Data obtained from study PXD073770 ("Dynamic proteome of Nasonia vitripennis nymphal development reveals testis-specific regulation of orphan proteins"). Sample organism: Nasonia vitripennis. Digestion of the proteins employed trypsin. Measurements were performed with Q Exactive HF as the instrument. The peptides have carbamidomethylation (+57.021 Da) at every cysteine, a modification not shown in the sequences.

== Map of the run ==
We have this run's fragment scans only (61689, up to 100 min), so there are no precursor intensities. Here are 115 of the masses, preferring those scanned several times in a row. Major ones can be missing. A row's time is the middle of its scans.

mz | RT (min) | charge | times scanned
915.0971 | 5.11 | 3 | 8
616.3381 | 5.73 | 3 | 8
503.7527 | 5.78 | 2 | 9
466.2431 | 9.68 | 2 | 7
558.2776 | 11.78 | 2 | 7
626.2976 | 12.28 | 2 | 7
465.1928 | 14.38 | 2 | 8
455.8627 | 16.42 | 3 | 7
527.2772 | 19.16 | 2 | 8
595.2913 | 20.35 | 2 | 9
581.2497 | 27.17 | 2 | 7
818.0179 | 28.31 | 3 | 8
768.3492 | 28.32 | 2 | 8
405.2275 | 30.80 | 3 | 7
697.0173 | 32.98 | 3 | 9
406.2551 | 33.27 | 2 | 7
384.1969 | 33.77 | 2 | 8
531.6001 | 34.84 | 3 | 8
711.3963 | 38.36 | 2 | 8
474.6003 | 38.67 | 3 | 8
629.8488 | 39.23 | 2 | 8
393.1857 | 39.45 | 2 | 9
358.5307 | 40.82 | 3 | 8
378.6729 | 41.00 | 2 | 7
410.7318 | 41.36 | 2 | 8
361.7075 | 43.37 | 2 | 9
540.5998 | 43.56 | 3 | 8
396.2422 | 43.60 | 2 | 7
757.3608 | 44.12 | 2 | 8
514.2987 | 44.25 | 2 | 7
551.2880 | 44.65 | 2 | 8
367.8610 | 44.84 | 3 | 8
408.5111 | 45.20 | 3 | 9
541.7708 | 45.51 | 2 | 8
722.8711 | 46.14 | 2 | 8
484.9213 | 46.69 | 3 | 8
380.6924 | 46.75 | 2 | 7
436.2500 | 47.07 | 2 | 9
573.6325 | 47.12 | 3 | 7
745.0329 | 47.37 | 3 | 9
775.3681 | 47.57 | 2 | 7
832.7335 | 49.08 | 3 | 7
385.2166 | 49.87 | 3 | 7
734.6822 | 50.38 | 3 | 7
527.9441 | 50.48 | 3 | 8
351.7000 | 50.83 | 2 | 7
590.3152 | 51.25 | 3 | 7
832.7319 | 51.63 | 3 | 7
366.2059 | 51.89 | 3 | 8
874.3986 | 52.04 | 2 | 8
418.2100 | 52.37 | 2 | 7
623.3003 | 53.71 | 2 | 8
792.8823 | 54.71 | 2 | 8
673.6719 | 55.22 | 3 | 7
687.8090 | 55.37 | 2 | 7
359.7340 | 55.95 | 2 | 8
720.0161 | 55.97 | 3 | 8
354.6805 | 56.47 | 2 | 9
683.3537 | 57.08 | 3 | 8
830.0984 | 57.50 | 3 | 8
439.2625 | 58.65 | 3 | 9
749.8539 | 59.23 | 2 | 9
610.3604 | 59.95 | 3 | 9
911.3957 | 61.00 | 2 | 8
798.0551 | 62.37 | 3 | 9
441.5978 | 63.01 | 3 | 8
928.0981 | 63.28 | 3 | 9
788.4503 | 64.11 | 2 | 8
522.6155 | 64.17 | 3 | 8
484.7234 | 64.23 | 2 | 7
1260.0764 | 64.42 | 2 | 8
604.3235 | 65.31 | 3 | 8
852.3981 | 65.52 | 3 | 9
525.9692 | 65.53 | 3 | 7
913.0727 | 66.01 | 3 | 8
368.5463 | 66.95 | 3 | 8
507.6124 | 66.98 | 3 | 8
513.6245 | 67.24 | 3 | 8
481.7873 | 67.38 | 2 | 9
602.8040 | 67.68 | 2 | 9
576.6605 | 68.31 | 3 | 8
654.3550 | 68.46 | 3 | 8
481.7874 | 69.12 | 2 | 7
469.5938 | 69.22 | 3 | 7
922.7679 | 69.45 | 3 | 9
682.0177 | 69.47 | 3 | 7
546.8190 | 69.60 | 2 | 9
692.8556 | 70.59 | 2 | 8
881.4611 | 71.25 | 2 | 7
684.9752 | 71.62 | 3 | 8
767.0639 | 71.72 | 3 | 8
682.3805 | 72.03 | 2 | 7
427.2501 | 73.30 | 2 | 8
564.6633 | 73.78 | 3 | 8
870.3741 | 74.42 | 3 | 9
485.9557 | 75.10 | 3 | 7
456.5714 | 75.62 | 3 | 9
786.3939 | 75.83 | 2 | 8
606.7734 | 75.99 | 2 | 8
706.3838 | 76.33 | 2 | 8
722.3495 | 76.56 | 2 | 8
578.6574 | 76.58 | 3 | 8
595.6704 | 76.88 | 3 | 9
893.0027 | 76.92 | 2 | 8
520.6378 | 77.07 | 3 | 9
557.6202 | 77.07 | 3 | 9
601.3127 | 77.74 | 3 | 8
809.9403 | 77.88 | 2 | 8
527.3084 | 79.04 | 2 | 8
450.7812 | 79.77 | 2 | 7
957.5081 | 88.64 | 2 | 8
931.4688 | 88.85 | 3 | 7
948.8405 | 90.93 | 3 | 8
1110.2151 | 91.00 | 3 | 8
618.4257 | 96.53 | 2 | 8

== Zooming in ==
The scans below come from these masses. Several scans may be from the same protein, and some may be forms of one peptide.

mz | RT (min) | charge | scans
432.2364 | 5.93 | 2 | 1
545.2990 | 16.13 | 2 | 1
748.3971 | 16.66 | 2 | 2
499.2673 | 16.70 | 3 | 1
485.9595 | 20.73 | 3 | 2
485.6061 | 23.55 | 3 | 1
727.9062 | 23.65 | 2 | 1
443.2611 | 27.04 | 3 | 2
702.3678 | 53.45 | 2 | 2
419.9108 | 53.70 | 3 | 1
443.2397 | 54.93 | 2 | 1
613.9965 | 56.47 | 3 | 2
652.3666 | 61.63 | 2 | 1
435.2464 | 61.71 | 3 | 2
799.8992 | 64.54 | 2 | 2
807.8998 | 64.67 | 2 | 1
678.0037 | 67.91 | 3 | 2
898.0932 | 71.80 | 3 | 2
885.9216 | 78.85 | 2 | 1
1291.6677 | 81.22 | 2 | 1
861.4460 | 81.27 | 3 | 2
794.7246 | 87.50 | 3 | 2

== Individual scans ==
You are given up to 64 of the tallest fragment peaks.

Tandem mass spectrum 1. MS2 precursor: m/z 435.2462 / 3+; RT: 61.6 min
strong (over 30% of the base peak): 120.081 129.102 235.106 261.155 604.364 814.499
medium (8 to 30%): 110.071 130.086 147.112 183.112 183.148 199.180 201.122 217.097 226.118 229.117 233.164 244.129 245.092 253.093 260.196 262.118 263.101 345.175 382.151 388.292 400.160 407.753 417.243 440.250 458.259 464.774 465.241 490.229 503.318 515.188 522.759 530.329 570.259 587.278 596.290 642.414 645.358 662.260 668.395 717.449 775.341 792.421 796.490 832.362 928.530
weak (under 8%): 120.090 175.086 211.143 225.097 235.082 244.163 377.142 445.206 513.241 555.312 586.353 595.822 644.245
Best candidate: LDFNPLTDKLK
Reliability: confident
Labelled peaks: y(1) = 147.11, y(2) = 260.20, y(3) = 388.29, y(4) = 503.32, y(5) = 604.36, y(6) = 717.45, y(7) = 814.50, y(7)(2+) = 407.75, y(8)(2+) = 464.77, y(10)(2+) = 595.82, b(2) = 229.12, b(4) = 490.23, b(5) = 587.28, y(1)-H2O = 129.10, y(1)-NH3 = 130.09, y(5)-H2O = 586.35, y(7)-H2O = 796.49, b(5)-NH3 = 570.26, a(2) = 201.12, internal PL-CO = 183.15, internal PL = 211.14, internal DF-CO = 235.11, internal DK = 244.13, internal FN = 262.12, internal DF = 263.10, internal TDK = 345.18, internal DFN = 377.14, internal LTDK = 458.26, internal PLTDK = 555.31, internal PLTDKL = 668.40, Imm-F = 120.08
Probable co-eluting peptide: LFDHFDIGVNK/3 at m/z 435.56, with y(2) = 261.16, y(4) = 417.24, b(4) = 513.24, y(5) = 530.33, y(6) = 645.36, b(6) = 775.34, y(7) = 792.42

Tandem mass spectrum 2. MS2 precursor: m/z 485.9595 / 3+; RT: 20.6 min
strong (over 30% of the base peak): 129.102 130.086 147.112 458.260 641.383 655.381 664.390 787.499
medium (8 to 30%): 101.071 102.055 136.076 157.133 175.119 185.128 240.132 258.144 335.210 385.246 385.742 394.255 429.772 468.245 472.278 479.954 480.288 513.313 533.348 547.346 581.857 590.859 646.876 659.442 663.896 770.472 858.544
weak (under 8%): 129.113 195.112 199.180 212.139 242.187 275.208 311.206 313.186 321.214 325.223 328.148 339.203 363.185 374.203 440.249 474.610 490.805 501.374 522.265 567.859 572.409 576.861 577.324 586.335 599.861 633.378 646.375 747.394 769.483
Best candidate: KRLDRPLTLSEK
Reliability: confident
Labelled peaks: y(1) = 147.11, y(3) = 363.19, y(5) = 577.32, y(8)(2+) = 472.28, y(10)(2+) = 586.34, y(11)(2+) = 664.39, b(4) = 513.31, b(5)(2+) = 335.21, b(8)(2+) = 490.81, b(9)(2+) = 547.35, b(10)(2+) = 590.86, b(11)(2+) = 655.38, y(1)-H2O = 129.10, y(1)-NH3 = 130.09, y(2)-H2O = 258.14, y(4)-H2O = 458.26, b(10)-H2O(2+) = 581.86, b(11)-H2O(2+) = 646.38, b(11)-NH3(2+) = 646.88, precursor-H2O(3+) = 479.95, precursor-NH3(3+) = 480.29, Imm-E = 102.06, Imm-R = 129.11
Probable co-eluting peptide: LAQSAILKK/2 at m/z 486.32, with b(2) = 185.13, y(2) = 275.21, b(3) = 313.19, y(4) = 501.37, y(5) = 572.41, y(6) = 659.44, y(7) = 787.50, y(8) = 858.54

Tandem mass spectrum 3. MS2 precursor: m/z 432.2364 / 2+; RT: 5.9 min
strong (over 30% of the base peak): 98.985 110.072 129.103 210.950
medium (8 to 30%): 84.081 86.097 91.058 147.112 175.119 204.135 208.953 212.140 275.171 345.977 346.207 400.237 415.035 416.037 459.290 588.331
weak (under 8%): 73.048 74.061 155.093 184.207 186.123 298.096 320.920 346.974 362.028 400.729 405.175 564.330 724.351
Best candidate: M[Oxidation]KEIAAGK
Reliability: confident
Labelled peaks: y(1) = 147.11, y(2) = 204.14, y(3) = 275.17, y(4) = 346.21, y(5) = 459.29, y(6) = 588.33, b(3) = 405.18, y(1)-H2O = 129.10, y(2)-H2O = 186.12, b(2)-CH4SO = 212.14, precursor-CH4SO(2+) = 400.24, Imm-K-NH3 = 84.08, Imm-L/I = 86.10

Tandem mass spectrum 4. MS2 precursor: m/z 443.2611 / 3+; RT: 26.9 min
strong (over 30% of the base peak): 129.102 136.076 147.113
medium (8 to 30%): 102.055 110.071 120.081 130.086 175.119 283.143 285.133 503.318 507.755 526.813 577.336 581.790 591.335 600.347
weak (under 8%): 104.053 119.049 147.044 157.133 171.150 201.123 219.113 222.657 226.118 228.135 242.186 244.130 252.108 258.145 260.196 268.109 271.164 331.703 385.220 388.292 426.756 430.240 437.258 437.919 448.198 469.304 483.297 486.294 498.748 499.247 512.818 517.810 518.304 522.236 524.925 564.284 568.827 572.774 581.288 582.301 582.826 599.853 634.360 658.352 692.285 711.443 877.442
Relative to scan 2, this peptide measures about 128.10 Da lighter. Recurring here: that scan's y(1). Shifted by that mass, divided by the ion's charge: scan 2's b(4) to 385.22 (b(3) here), b(5)(2+) to 271.16 (b(4)(2+) here), b(8)(2+) to 426.76 (b(7)(2+) here), b(9)(2+) to 483.30 (b(8)(2+) here), b(10)(2+) to 526.81 (b(9)(2+) here).
Best candidate: RLDRPLTLSEK
Reliability: confident
Labelled peaks: y(1) = 147.11, b(3) = 385.22, b(4)(2+) = 271.16, b(7)(2+) = 426.76, b(8)(2+) = 483.30, b(9)(2+) = 526.81, b(10)(2+) = 591.34, y(1)-H2O = 129.10, y(1)-NH3 = 130.09, y(2)-H2O = 258.15, y(10)-H2O(2+) = 577.34, b(9)-H2O(2+) = 517.81, b(9)-NH3(2+) = 518.30, b(10)-NH3(2+) = 582.83, precursor-H2O(3+) = 437.26, Imm-E = 102.06
Probable co-eluting peptide: YFHNEMDKLK/3 at m/z 442.22, with y(2) = 260.20, y(3) = 388.29, b(3) = 448.20, y(4) = 503.32, y(5) = 634.36, y(7) = 877.44

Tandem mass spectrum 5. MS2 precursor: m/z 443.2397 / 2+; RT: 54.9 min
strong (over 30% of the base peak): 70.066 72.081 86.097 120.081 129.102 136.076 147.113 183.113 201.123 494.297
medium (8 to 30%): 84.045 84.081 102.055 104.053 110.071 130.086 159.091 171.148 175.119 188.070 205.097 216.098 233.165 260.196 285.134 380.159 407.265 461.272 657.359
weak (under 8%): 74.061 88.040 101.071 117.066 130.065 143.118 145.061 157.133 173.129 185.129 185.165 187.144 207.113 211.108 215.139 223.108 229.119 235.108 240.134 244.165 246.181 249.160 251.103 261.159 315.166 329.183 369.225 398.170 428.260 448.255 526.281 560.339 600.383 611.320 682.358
Best candidate: EVYSFLK
Reliability: confident
Labelled peaks: y(1) = 147.11, y(2) = 260.20, y(3) = 407.27, y(4) = 494.30, y(5) = 657.36, y(5)(2+) = 329.18, b(2) = 229.12, y(1)-H2O = 129.10, y(1)-NH3 = 130.09, b(2)-H2O = 211.11, a(1) = 102.06, a(2) = 201.12, internal SF-CO = 207.11, internal YS-CO = 223.11, internal FL-CO = 233.17, internal SF = 235.11, internal YS = 251.10, internal FL = 261.16, internal YSF-H2O = 380.16, internal YSF = 398.17, Imm-V = 72.08, Imm-E-H2O = 84.05, Imm-K-NH3 = 84.08, Imm-L/I = 86.10, Imm-F = 120.08, Imm-Y = 136.08

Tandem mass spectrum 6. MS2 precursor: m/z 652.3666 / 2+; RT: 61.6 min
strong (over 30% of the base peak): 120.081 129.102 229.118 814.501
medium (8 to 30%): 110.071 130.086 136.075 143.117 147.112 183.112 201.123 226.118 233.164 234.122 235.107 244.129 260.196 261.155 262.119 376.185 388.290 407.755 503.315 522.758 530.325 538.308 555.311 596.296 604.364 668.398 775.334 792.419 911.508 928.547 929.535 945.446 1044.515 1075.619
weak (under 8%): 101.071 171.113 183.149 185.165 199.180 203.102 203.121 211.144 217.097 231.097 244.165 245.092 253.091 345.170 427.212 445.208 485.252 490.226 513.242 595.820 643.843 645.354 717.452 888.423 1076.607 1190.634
Same neutral mass as scan 1, at another charge and at about the same time. Recurring here: that scan's y(2), y(3), y(4), y(5), y(6), y(7), y(7)(2+) and y(10)(2+).
Best candidate: LDFNPLTDKLK
Reliability: confident
Labelled peaks: y(1) = 147.11, y(2) = 260.20, y(3) = 388.29, y(4) = 503.32, y(5) = 604.36, y(6) = 717.45, y(7) = 814.50, y(7)(2+) = 407.76, y(8) = 928.55, y(9) = 1075.62, y(9)(2+) = 538.31, y(10) = 1190.63, y(10)(2+) = 595.82, b(2) = 229.12, b(3) = 376.19, b(4) = 490.23, y(1)-H2O = 129.10, y(1)-NH3 = 130.09, y(8)-NH3 = 911.51, a(2) = 201.12, precursor-NH3(2+) = 643.84, internal PL-CO = 183.15, internal PL = 211.14, internal FN-CO = 234.12, internal DK = 244.13, internal FN = 262.12, internal PLTDK = 555.31, internal PLTDKL = 668.40, Imm-F = 120.08
Probable co-eluting peptide: LFDHFDIGVNK/2 at m/z 652.83, with y(2) = 261.16, b(4) = 513.24, y(5) = 530.33, y(6) = 645.35, b(6) = 775.33, y(7) = 792.42, b(7) = 888.42, b(8) = 945.45, b(9) = 1044.52

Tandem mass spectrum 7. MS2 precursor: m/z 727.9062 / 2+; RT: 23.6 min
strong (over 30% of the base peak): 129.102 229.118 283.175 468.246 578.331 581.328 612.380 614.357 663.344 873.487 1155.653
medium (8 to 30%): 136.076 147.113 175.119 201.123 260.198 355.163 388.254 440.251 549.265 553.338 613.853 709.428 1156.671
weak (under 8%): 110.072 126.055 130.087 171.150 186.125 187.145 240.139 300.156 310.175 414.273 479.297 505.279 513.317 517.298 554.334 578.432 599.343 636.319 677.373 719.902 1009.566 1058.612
Best candidate: DLAPGKPVKCEIK
Reliability: confident
Labelled peaks: y(1) = 147.11, y(2) = 260.20, y(4) = 549.27, y(5) = 677.37, y(7) = 873.49, y(9) = 1058.61, y(10) = 1155.65, y(10)(2+) = 578.33, y(11)(2+) = 613.85, b(2) = 229.12, b(3) = 300.16, y(1)-H2O = 129.10, y(1)-NH3 = 130.09, a(2) = 201.12, internal PGK = 283.18, internal PGKPV = 479.30

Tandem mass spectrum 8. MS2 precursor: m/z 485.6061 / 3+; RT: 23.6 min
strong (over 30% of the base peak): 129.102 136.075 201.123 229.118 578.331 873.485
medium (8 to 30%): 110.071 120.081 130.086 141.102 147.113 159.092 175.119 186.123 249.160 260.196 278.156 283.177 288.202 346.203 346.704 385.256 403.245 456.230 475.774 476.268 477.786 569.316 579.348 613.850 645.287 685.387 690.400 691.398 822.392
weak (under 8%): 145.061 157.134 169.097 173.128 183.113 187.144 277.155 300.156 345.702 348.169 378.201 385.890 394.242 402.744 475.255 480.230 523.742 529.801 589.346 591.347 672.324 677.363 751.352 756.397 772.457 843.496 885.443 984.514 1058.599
The same neutral mass as scan 7, in a different charge state and at about the same time. The peaks in common include scan 7's b(3), y(1), y(2), y(5), y(7), y(9), y(10)(2+) and y(11)(2+).
Best candidate: DLAPGKPVKCEIK
Reliability: confident
Labelled peaks: y(1) = 147.11, y(2) = 260.20, y(5) = 677.36, y(7) = 873.49, y(9) = 1058.60, y(9)(2+) = 529.80, y(10)(2+) = 578.33, y(10)(3+) = 385.89, y(11)(2+) = 613.85, b(2) = 229.12, b(3) = 300.16, y(1)-H2O = 129.10, y(1)-NH3 = 130.09, a(2) = 201.12, internal PGK = 283.18

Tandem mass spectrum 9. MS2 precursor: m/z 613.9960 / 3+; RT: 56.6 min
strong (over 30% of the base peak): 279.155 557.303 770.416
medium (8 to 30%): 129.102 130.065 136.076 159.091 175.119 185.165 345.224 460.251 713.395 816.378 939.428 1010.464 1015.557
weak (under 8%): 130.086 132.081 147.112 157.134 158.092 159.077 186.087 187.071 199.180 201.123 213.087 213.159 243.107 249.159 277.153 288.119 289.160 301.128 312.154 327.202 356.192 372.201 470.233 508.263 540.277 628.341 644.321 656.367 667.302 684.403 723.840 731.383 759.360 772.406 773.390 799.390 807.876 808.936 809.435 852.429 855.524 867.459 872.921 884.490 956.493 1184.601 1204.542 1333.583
Best candidate: IKNQLTGEWGGVPDVAR
Reliability: confident
Labelled peaks: y(1) = 175.12, y(3) = 345.22, y(4) = 460.25, y(5) = 557.30, y(5)(2+) = 279.16, y(6) = 656.37, y(7) = 713.40, y(8) = 770.42, y(9) = 956.49, b(8) = 884.49, b(11) = 1184.60, y(1)-NH3 = 158.09, y(5)-NH3 = 540.28, y(9)-NH3(2+) = 470.23, b(8)-NH3 = 867.46, internal TG = 159.08, internal GE = 187.07, internal PD = 213.09, internal NQ = 243.11, internal TGE = 288.12, internal WGG = 301.13, internal VPD = 312.15, internal NQL = 356.19, Imm-W = 159.09

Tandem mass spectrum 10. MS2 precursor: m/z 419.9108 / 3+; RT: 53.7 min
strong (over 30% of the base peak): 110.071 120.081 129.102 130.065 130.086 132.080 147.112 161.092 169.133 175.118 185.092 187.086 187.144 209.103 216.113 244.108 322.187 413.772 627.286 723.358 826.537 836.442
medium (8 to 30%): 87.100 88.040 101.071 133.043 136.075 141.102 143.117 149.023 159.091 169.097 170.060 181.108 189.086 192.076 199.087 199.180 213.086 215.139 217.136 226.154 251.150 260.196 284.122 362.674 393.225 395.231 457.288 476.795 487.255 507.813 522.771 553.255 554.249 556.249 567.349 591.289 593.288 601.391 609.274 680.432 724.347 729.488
Best candidate: GWTSPKDIILK
Reliability: confident
Labelled peaks: y(1) = 147.11, y(2) = 260.20, y(3)(2+) = 187.14, y(5) = 601.39, y(6) = 729.49, y(7) = 826.54, y(7)(2+) = 413.77, y(8)(2+) = 457.29, y(9)(2+) = 507.81, b(2) = 244.11, y(1)-H2O = 129.10, y(1)-NH3 = 130.09, a(2) = 216.11, internal PKDII = 567.35, internal PKDIIL = 680.43, Imm-D = 88.04, Imm-W = 159.09
Probable co-eluting peptide: TIAHLGLCAFR/3 at m/z 420.23, with y(1) = 175.12, b(2) = 215.14, y(2) = 322.19, y(3) = 393.23, y(4) = 553.26, y(6) = 723.36, y(7) = 836.44

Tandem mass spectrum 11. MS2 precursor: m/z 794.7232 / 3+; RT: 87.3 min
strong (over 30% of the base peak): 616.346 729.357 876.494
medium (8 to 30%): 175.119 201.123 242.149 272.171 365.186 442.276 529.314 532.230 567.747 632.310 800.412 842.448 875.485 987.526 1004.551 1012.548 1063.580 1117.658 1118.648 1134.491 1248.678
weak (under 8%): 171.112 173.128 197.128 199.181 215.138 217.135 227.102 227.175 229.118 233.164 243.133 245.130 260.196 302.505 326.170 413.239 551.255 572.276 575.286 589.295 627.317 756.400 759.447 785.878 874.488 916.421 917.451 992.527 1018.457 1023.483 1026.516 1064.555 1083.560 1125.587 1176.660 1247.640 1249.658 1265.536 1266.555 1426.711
Best candidate: VAMQDATAQM[Oxidation]AMLQFISSGLPR
Reliability: fairly confident
Labelled peaks: y(1) = 175.12, y(2) = 272.17, y(4) = 442.28, y(5) = 529.31, y(6) = 616.35, y(8) = 876.49, y(9) = 1004.55, y(11) = 1248.68, b(2) = 171.11, b(9) = 916.42, b(11) = 1134.49, b(12) = 1265.54, y(9)-NH3 = 987.53
Probable co-eluting peptide: DDKTGLGLPEVMLGLLPGGGGTQR/3 at m/z 794.42, with y(6) = 575.29, y(7) = 632.31, b(8) = 800.41, y(9) = 842.45, y(11) = 1012.55, b(10) = 1026.52

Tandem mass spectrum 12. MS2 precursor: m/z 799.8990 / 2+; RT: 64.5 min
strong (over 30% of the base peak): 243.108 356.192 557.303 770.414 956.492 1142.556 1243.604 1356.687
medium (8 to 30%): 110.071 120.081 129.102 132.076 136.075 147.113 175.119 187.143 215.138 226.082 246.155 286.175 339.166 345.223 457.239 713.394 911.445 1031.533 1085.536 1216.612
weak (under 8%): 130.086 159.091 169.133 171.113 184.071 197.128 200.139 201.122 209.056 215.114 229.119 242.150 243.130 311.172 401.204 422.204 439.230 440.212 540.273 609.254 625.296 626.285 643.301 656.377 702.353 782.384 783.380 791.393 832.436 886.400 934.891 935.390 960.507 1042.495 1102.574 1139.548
Compared with scan 9, this peptide measures about 241.18 Da lighter. Shared peaks include scan 9's y(1), y(3), y(5), y(6), y(7), y(8) and y(9). Moved by the same mass: that scan's b(8) to 643.30 (b(6) here).
Best candidate: NQLTGEWGGVPDVAR
Reliability: confident
Labelled peaks: y(1) = 175.12, y(2) = 246.16, y(3) = 345.22, y(5) = 557.30, y(6) = 656.38, y(7) = 713.39, y(8) = 770.41, y(9) = 956.49, y(10) = 1085.54, y(11) = 1142.56, y(12) = 1243.60, y(13) = 1356.69, b(2) = 243.11, b(3) = 356.19, b(4) = 457.24, b(6) = 643.30, b(8) = 886.40, b(10) = 1042.50, b(11) = 1139.55, y(5)-NH3 = 540.27, b(2)-NH3 = 226.08, b(3)-NH3 = 339.17, b(4)-H2O = 439.23, b(4)-NH3 = 440.21, b(6)-H2O = 625.30, a(2) = 215.11, internal VP-CO = 169.13, internal VA = 171.11, internal LT-CO = 187.14, internal VP = 197.13, internal LT = 215.14, internal QL = 242.15, internal GGVP = 311.17, internal LTGE = 401.20, Imm-W = 159.09

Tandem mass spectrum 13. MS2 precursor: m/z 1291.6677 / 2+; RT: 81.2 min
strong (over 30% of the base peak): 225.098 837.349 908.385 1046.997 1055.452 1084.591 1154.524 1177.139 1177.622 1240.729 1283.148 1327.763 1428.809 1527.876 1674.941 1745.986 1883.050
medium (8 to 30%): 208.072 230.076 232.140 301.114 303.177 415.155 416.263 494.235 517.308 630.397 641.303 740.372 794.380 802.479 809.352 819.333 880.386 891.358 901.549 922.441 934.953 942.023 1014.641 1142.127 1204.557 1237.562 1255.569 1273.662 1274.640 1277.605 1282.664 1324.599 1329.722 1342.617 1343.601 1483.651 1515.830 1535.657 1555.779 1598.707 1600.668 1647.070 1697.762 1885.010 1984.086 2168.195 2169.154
Best candidate: NDANPSTHAFVTSPELVTALTLAGR
Reliability: confident
Labelled peaks: y(2) = 232.14, y(3) = 303.18, y(4) = 416.26, y(5) = 517.31, y(6) = 630.40, y(8) = 802.48, y(9) = 901.55, y(10) = 1014.64, y(12) = 1240.73, y(13) = 1327.76, y(14) = 1428.81, y(15) = 1527.88, y(16) = 1674.94, y(17) = 1745.99, y(18) = 1883.05, y(18)(2+) = 942.02, y(19) = 1984.09, y(21) = 2168.20, y(21)(2+) = 1084.59, y(23)(2+) = 1177.14, b(2) = 230.08, b(3) = 301.11, b(4) = 415.16, b(8) = 837.35, b(9) = 908.39, b(10) = 1055.45, b(11) = 1154.52, b(12) = 1255.57, b(13) = 1342.62, b(8)-H2O = 819.33, b(9)-NH3 = 891.36, b(12)-H2O = 1237.56, b(13)-H2O = 1324.60, a(8) = 809.35, a(9) = 880.39, precursor-H2O(2+) = 1282.66, precursor-NH3(2+) = 1283.15, internal PSTHA = 494.24, internal PSTHAF = 641.30

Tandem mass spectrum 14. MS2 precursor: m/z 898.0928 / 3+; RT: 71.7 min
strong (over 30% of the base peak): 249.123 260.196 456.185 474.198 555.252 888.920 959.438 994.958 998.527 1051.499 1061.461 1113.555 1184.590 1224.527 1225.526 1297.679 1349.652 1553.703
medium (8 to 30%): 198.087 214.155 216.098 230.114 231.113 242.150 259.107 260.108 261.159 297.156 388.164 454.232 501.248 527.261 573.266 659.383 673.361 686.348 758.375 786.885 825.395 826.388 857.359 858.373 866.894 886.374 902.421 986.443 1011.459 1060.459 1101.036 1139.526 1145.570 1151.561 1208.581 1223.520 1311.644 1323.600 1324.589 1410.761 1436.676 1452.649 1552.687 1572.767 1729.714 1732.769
Best candidate: EFGGTVLANACGPCIGQWDRQDIK
Reliability: confident
Labelled peaks: y(2) = 260.20, y(5) = 659.38, y(9) = 1145.57, y(12)(2+) = 758.38, y(13) = 1572.77, y(13)(2+) = 786.89, y(14)(2+) = 866.89, y(15)(2+) = 902.42, y(16)(2+) = 959.44, y(17)(2+) = 994.96, y(18)(2+) = 1051.50, y(19)(2+) = 1101.04, y(20)(2+) = 1151.56, y(22)(2+) = 1208.58, b(17) = 1732.77, y(17)-NH3(2+) = 986.44, b(2)-H2O = 259.11, b(5)-H2O = 474.20, b(6)-H2O = 573.27, b(7)-H2O = 686.35, a(2) = 249.12, internal GGT-H2O = 198.09, internal GGT = 216.10

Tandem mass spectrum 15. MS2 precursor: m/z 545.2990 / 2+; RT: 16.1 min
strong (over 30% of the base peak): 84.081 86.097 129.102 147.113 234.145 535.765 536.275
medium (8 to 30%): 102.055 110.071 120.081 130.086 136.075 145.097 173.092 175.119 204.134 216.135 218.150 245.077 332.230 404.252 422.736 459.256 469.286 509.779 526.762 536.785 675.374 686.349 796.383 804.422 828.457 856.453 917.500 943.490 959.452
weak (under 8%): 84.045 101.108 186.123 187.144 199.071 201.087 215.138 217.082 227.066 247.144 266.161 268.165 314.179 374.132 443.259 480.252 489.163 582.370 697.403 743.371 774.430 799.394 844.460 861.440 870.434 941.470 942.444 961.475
Best candidate: ATIERDGISK
Reliability: confident
Labelled peaks: y(1) = 147.11, y(2) = 234.15, y(4) = 404.25, y(6) = 675.37, y(7) = 804.42, y(8) = 917.50, y(8)(2+) = 459.26, y(9)(2+) = 509.78, b(2) = 173.09, b(6) = 686.35, b(7) = 743.37, b(8) = 856.45, b(9) = 943.49, y(1)-H2O = 129.10, y(1)-NH3 = 130.09, y(2)-H2O = 216.14, b(3)-H2O = 268.17, a(2) = 145.10, a(8) = 828.46, precursor-NH3(2+) = 536.79, Imm-E-H2O = 84.05, Imm-K-NH3 = 84.08, Imm-L/I = 86.10, Imm-K = 101.11, Imm-E = 102.06

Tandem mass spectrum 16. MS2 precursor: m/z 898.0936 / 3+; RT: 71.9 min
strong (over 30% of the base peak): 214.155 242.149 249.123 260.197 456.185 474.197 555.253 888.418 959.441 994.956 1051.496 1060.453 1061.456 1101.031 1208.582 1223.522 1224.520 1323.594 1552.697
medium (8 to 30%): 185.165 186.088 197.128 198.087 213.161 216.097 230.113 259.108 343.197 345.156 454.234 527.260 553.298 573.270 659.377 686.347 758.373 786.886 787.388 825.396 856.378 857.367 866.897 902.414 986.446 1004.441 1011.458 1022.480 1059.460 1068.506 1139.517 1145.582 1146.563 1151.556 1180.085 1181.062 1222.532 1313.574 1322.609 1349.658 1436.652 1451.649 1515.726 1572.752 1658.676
The same precursor as scan 14 and at about the same time. Recurring here: that scan's y(14)(2+), y(15)(2+), y(16)(2+), y(17)(2+), y(18)(2+), y(19)(2+), y(20)(2+) and y(22)(2+).
Best candidate: EFGGTVLANACGPCIGQWDRQDIK
Reliability: confident
Labelled peaks: y(2) = 260.20, y(5) = 659.38, y(9) = 1145.58, y(12) = 1515.73, y(12)(2+) = 758.37, y(13) = 1572.75, y(13)(2+) = 786.89, y(14)(2+) = 866.90, y(15)(2+) = 902.41, y(16)(2+) = 959.44, y(17)(2+) = 994.96, y(18)(2+) = 1051.50, y(19)(2+) = 1101.03, y(20)(2+) = 1151.56, y(21)(2+) = 1180.09, y(22)(2+) = 1208.58, y(17)-NH3(2+) = 986.45, b(2)-H2O = 259.11, b(5)-H2O = 474.20, b(6)-H2O = 573.27, b(7)-H2O = 686.35, a(2) = 249.12, internal VL-CO = 185.17, internal AN = 186.09, internal GGT-H2O = 198.09, internal VL = 213.16, internal GGT = 216.10, y(13)(2+) M+1 = 787.39

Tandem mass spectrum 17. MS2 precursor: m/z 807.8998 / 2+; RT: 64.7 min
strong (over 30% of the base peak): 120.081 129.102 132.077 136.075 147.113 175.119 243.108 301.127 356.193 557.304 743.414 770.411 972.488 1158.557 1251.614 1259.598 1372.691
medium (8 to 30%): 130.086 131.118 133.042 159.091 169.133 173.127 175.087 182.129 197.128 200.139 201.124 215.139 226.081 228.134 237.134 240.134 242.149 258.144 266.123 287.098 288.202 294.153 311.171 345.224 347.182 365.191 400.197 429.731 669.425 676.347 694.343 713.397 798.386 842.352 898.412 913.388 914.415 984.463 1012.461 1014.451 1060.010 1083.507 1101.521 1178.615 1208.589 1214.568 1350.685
Relative to scan 12, this peptide measures about 16.00 Da heavier. Recurring here: scan 12's b(2), b(3), y(1), y(3), y(5), y(7) and y(8). Shifted by that mass: that scan's y(9) to 972.49, y(10) to 1101.52, y(11) to 1158.56, y(12) to 1259.60, y(13) to 1372.69.
Best candidate: NQLTGEW[Oxidation]GGVPDVAR
Reliability: fairly confident
Labelled peaks: y(1) = 175.12, y(3) = 345.22, y(5) = 557.30, y(7) = 713.40, y(8) = 770.41, y(9) = 972.49, y(10) = 1101.52, y(11) = 1158.56, y(12) = 1259.60, y(13) = 1372.69, b(2) = 243.11, b(3) = 356.19, b(2)-NH3 = 226.08, internal GGVP = 311.17, Imm-W = 159.09

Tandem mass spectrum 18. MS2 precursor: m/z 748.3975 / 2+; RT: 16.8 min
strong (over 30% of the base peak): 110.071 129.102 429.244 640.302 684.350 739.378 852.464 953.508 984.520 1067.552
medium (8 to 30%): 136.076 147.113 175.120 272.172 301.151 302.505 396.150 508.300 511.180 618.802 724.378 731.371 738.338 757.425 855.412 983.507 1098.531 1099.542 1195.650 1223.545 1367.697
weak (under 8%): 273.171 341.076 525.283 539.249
Best candidate: KGDKNTIVTSYNR
Reliability: confident
Labelled peaks: y(1) = 175.12, y(4) = 539.25, y(5) = 640.30, y(6) = 739.38, y(7) = 852.46, y(8) = 953.51, y(9) = 1067.55, y(10) = 1195.65, y(12) = 1367.70, y(12)(2+) = 684.35, b(3) = 301.15, b(4) = 429.24, b(7) = 757.43, b(5)-H2O = 525.28, Imm-Y = 136.08

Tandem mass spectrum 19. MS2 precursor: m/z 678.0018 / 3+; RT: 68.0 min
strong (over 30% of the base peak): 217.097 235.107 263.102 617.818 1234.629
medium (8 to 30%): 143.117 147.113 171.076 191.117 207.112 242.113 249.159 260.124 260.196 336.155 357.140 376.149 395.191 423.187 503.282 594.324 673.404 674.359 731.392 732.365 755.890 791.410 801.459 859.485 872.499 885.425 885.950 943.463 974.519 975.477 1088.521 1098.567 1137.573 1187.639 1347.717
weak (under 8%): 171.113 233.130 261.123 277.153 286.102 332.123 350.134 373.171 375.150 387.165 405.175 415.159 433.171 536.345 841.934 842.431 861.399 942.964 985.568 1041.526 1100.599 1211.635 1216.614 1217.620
Best candidate: FDSTAYLPYDKLDENIK
Reliability: confident
Labelled peaks: y(1) = 147.11, y(2) = 260.20, y(4) = 503.28, y(6) = 731.39, y(7) = 859.49, y(8) = 974.52, y(9) = 1137.57, y(10) = 1234.63, y(10)(2+) = 617.82, y(11) = 1347.72, y(11)(2+) = 674.36, y(12)(2+) = 755.89, y(13)(2+) = 791.41, y(14)(2+) = 841.93, y(16)(2+) = 942.96, b(2) = 263.10, b(3) = 350.13, y(10)-H2O = 1216.61, b(3)-H2O = 332.12, b(4)-H2O = 433.17, a(2) = 235.11, internal PY-CO = 233.13, internal STA-H2O = 242.11, internal YL-CO = 249.16, internal STA = 260.12, internal PY = 261.12, internal YL = 277.15, internal TAY = 336.16, internal DSTA = 375.15, internal PYD = 376.15, internal STAY = 423.19, y(14)(2+) M+1 = 842.43, y(16)(2+) M+1 = 943.46

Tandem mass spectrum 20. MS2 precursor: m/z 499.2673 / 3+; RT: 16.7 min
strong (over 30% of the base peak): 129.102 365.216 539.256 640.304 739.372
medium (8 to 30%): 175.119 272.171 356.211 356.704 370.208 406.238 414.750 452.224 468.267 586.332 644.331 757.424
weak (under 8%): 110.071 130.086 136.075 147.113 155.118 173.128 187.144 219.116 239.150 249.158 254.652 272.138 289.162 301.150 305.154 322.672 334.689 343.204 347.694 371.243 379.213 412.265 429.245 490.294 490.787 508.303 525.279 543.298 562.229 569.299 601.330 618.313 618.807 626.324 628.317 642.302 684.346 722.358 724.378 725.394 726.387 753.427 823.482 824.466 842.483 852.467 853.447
The same neutral mass as scan 18, at another charge and at about the same time. Recurring here: scan 18's b(3), b(4), b(7), y(1), y(4), y(5), y(6) and y(12)(2+).
Best candidate: KGDKNTIVTSYNR
Reliability: confident
Labelled peaks: y(1) = 175.12, y(2) = 289.16, y(3) = 452.22, y(4) = 539.26, y(5) = 640.30, y(6) = 739.37, y(12)(2+) = 684.35, b(3) = 301.15, b(4) = 429.25, b(6) = 644.33, b(6)(2+) = 322.67, b(7) = 757.42, b(7)(2+) = 379.21, y(2)-NH3 = 272.14, b(5)-H2O = 525.28, b(6)-H2O = 626.32, b(7)-H2O(2+) = 370.21, Imm-Y = 136.08

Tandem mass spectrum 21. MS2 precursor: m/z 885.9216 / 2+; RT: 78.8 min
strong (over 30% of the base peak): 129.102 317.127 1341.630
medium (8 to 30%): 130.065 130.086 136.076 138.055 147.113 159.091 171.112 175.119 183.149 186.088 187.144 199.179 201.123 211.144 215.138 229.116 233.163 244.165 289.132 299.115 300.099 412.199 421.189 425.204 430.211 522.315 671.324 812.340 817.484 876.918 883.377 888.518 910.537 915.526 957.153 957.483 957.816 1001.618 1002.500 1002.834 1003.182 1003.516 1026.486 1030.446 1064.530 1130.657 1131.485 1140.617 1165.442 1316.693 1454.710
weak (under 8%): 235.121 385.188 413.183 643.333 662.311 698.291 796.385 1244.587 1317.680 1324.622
Best candidate: QGMLPLTFANASDYDK
Reliability: confident
Labelled peaks: y(1) = 147.11, y(3) = 425.20, y(6) = 698.29, y(7) = 812.34, y(8) = 883.38, y(9) = 1030.45, y(10) = 1131.49, y(11) = 1244.59, y(12) = 1341.63, y(12)(2+) = 671.32, y(13) = 1454.71, b(2) = 186.09, b(3) = 317.13, b(4) = 430.21, y(1)-H2O = 129.10, y(1)-NH3 = 130.09, y(12)-H2O(2+) = 662.31, b(3)-H2O = 299.12, b(3)-NH3 = 300.10, b(4)-H2O = 412.20, b(4)-NH3 = 413.18, a(3) = 289.13, precursor-H2O(2+) = 876.92, internal LP-CO = 183.15, internal LT-CO = 187.14, internal LP = 211.14, internal LT = 215.14, Imm-Y = 136.08

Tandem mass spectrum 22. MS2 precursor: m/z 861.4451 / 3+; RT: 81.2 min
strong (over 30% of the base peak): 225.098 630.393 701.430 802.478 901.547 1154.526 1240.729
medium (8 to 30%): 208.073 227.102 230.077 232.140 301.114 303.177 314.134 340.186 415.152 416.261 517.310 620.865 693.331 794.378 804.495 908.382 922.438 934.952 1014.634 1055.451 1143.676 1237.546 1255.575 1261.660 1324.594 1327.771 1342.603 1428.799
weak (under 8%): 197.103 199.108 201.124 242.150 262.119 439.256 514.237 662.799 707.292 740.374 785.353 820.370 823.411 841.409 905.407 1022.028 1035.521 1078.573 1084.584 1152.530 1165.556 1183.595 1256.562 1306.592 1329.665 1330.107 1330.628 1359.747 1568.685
The same neutral mass as scan 13, in a different charge state and at about the same time. Recurring here: scan 13's y(6), y(8), y(9), y(10), y(12), y(13), y(14) and y(21)(2+).
Best candidate: NDANPSTHAFVTSPELVTALTLAGR
Reliability: confident
Labelled peaks: y(2) = 232.14, y(3) = 303.18, y(4) = 416.26, y(5) = 517.31, y(6) = 630.39, y(7) = 701.43, y(8) = 802.48, y(9) = 901.55, y(10) = 1014.63, y(11) = 1143.68, y(12) = 1240.73, y(12)(2+) = 620.87, y(13) = 1327.77, y(14) = 1428.80, y(21)(2+) = 1084.58, b(2) = 230.08, b(3) = 301.11, b(4) = 415.15, b(9) = 908.38, b(10) = 1055.45, b(11) = 1154.53, b(12) = 1255.58, b(13) = 1342.60, b(15) = 1568.69, b(12)-H2O = 1237.55, b(13)-H2O = 1324.59, b(13)-H2O(2+) = 662.80, internal PE-CO = 199.11, internal VT = 201.12, internal PE = 227.10, internal LAG = 242.15, internal SPE = 314.13, internal PEL = 340.19, internal PELV = 439.26

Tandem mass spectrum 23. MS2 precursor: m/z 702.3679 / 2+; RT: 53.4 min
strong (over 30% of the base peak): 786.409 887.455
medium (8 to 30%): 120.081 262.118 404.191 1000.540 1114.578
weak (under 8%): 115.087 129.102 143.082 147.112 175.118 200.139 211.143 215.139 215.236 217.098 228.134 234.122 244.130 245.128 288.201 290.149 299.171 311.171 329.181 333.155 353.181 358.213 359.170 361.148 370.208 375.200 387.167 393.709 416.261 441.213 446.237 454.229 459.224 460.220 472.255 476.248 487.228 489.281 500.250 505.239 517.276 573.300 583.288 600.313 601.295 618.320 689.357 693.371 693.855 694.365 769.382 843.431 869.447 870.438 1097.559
Best candidate: AAFNITPGSEQIR
Reliability: confident
Labelled peaks: y(1) = 175.12, y(2) = 288.20, y(3) = 416.26, y(6) = 689.36, y(7) = 786.41, y(7)(2+) = 393.71, y(8) = 887.46, y(9) = 1000.54, y(10) = 1114.58, b(2) = 143.08, b(3) = 290.15, b(4) = 404.19, b(5) = 517.28, b(6) = 618.32, y(7)-NH3 = 769.38, y(8)-H2O = 869.45, y(8)-NH3 = 870.44, y(10)-NH3 = 1097.56, b(4)-NH3 = 387.17, b(5)-NH3 = 500.25, b(6)-H2O = 600.31, b(6)-NH3 = 601.30, a(2) = 115.09, a(5) = 489.28, precursor-NH3(2+) = 693.86, internal NI-CO = 200.14, internal IT = 215.14, internal NI = 228.13, internal FN-CO = 234.12, internal FN = 262.12, internal NIT-H2O = 311.17, internal NIT = 329.18, internal AFN = 333.16, internal FNI = 375.20, internal AFNI = 446.24, internal FNIT = 476.25, Imm-F = 120.08

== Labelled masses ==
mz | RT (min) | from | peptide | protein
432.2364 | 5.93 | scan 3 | M[Oxidation]KEIAAGK | Aconitate hydratase, mitochondrial (A0A7M7IW42)
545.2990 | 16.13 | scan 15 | ATIERDGISK | Aconitate hydratase, mitochondrial (A0A7M7IW42)
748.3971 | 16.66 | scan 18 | KGDKNTIVTSYNR | Aconitate hydratase, mitochondrial (A0A7M7IW42)
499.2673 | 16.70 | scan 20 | KGDKNTIVTSYNR | Aconitate hydratase, mitochondrial (A0A7M7IW42)
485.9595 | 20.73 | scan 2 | KRLDRPLTLSEK | Aconitate hydratase, mitochondrial (A0A7M7IW42)
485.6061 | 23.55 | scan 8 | DLAPGKPVKCEIK | Aconitate hydratase, mitochondrial (A0A7M7IW42)
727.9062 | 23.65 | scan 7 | DLAPGKPVKCEIK | Aconitate hydratase, mitochondrial (A0A7M7IW42)
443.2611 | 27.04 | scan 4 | RLDRPLTLSEK | Aconitate hydratase, mitochondrial (A0A7M7IW42)
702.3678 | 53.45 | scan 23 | AAFNITPGSEQIR | Aconitate hydratase, mitochondrial (A0A7M7IW42)
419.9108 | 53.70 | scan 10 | GWTSPKDIILK | Aconitate hydratase, mitochondrial (A0A7M7IW42)
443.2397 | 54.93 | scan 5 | EVYSFLK | Aconitate hydratase, mitochondrial (A0A7M7IW42)
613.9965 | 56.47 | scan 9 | IKNQLTGEWGGVPDVAR | Aconitate hydratase, mitochondrial (A0A7M7IW42)
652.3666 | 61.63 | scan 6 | LDFNPLTDKLK | Aconitate hydratase, mitochondrial (A0A7M7IW42)
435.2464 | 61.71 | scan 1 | LDFNPLTDKLK | Aconitate hydratase, mitochondrial (A0A7M7IW42)
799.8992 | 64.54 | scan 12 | NQLTGEWGGVPDVAR | Aconitate hydratase, mitochondrial (A0A7M7IW42)
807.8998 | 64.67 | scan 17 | NQLTGEW[Oxidation]GGVPDVAR | Aconitate hydratase, mitochondrial (A0A7M7IW42)
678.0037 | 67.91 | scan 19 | FDSTAYLPYDKLDENIK | Aconitate hydratase, mitochondrial (A0A7M7IW42)
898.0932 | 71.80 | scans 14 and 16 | EFGGTVLANACGPCIGQWDRQDIK | Aconitate hydratase, mitochondrial (A0A7M7IW42)
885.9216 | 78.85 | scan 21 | QGMLPLTFANASDYDK | Aconitate hydratase, mitochondrial (A0A7M7IW42)
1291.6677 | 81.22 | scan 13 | NDANPSTHAFVTSPELVTALTLAGR | Aconitate hydratase, mitochondrial (A0A7M7IW42)
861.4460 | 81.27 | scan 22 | NDANPSTHAFVTSPELVTALTLAGR | Aconitate hydratase, mitochondrial (A0A7M7IW42)
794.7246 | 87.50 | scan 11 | VAMQDATAQM[Oxidation]AMLQFISSGLPR | Aconitate hydratase, mitochondrial (A0A7M7IW42)

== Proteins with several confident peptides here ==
- Scans 1, 2, 3, 4, 5, 6, 7, 8, 9, 10, 11, 12, 13, 14, 15, 16, 17, 18, 19, 20, 21, 22 and 23: 17 peptides of Aconitate hydratase, mitochondrial (A0A7M7IW42). These scans cover residues 42-58, 62-73, 101-122, 154-160, 245-255, 418-440, 444-480, 486-521, 638-654, 708-723, 737-749 and 781-788 of its 788 residues.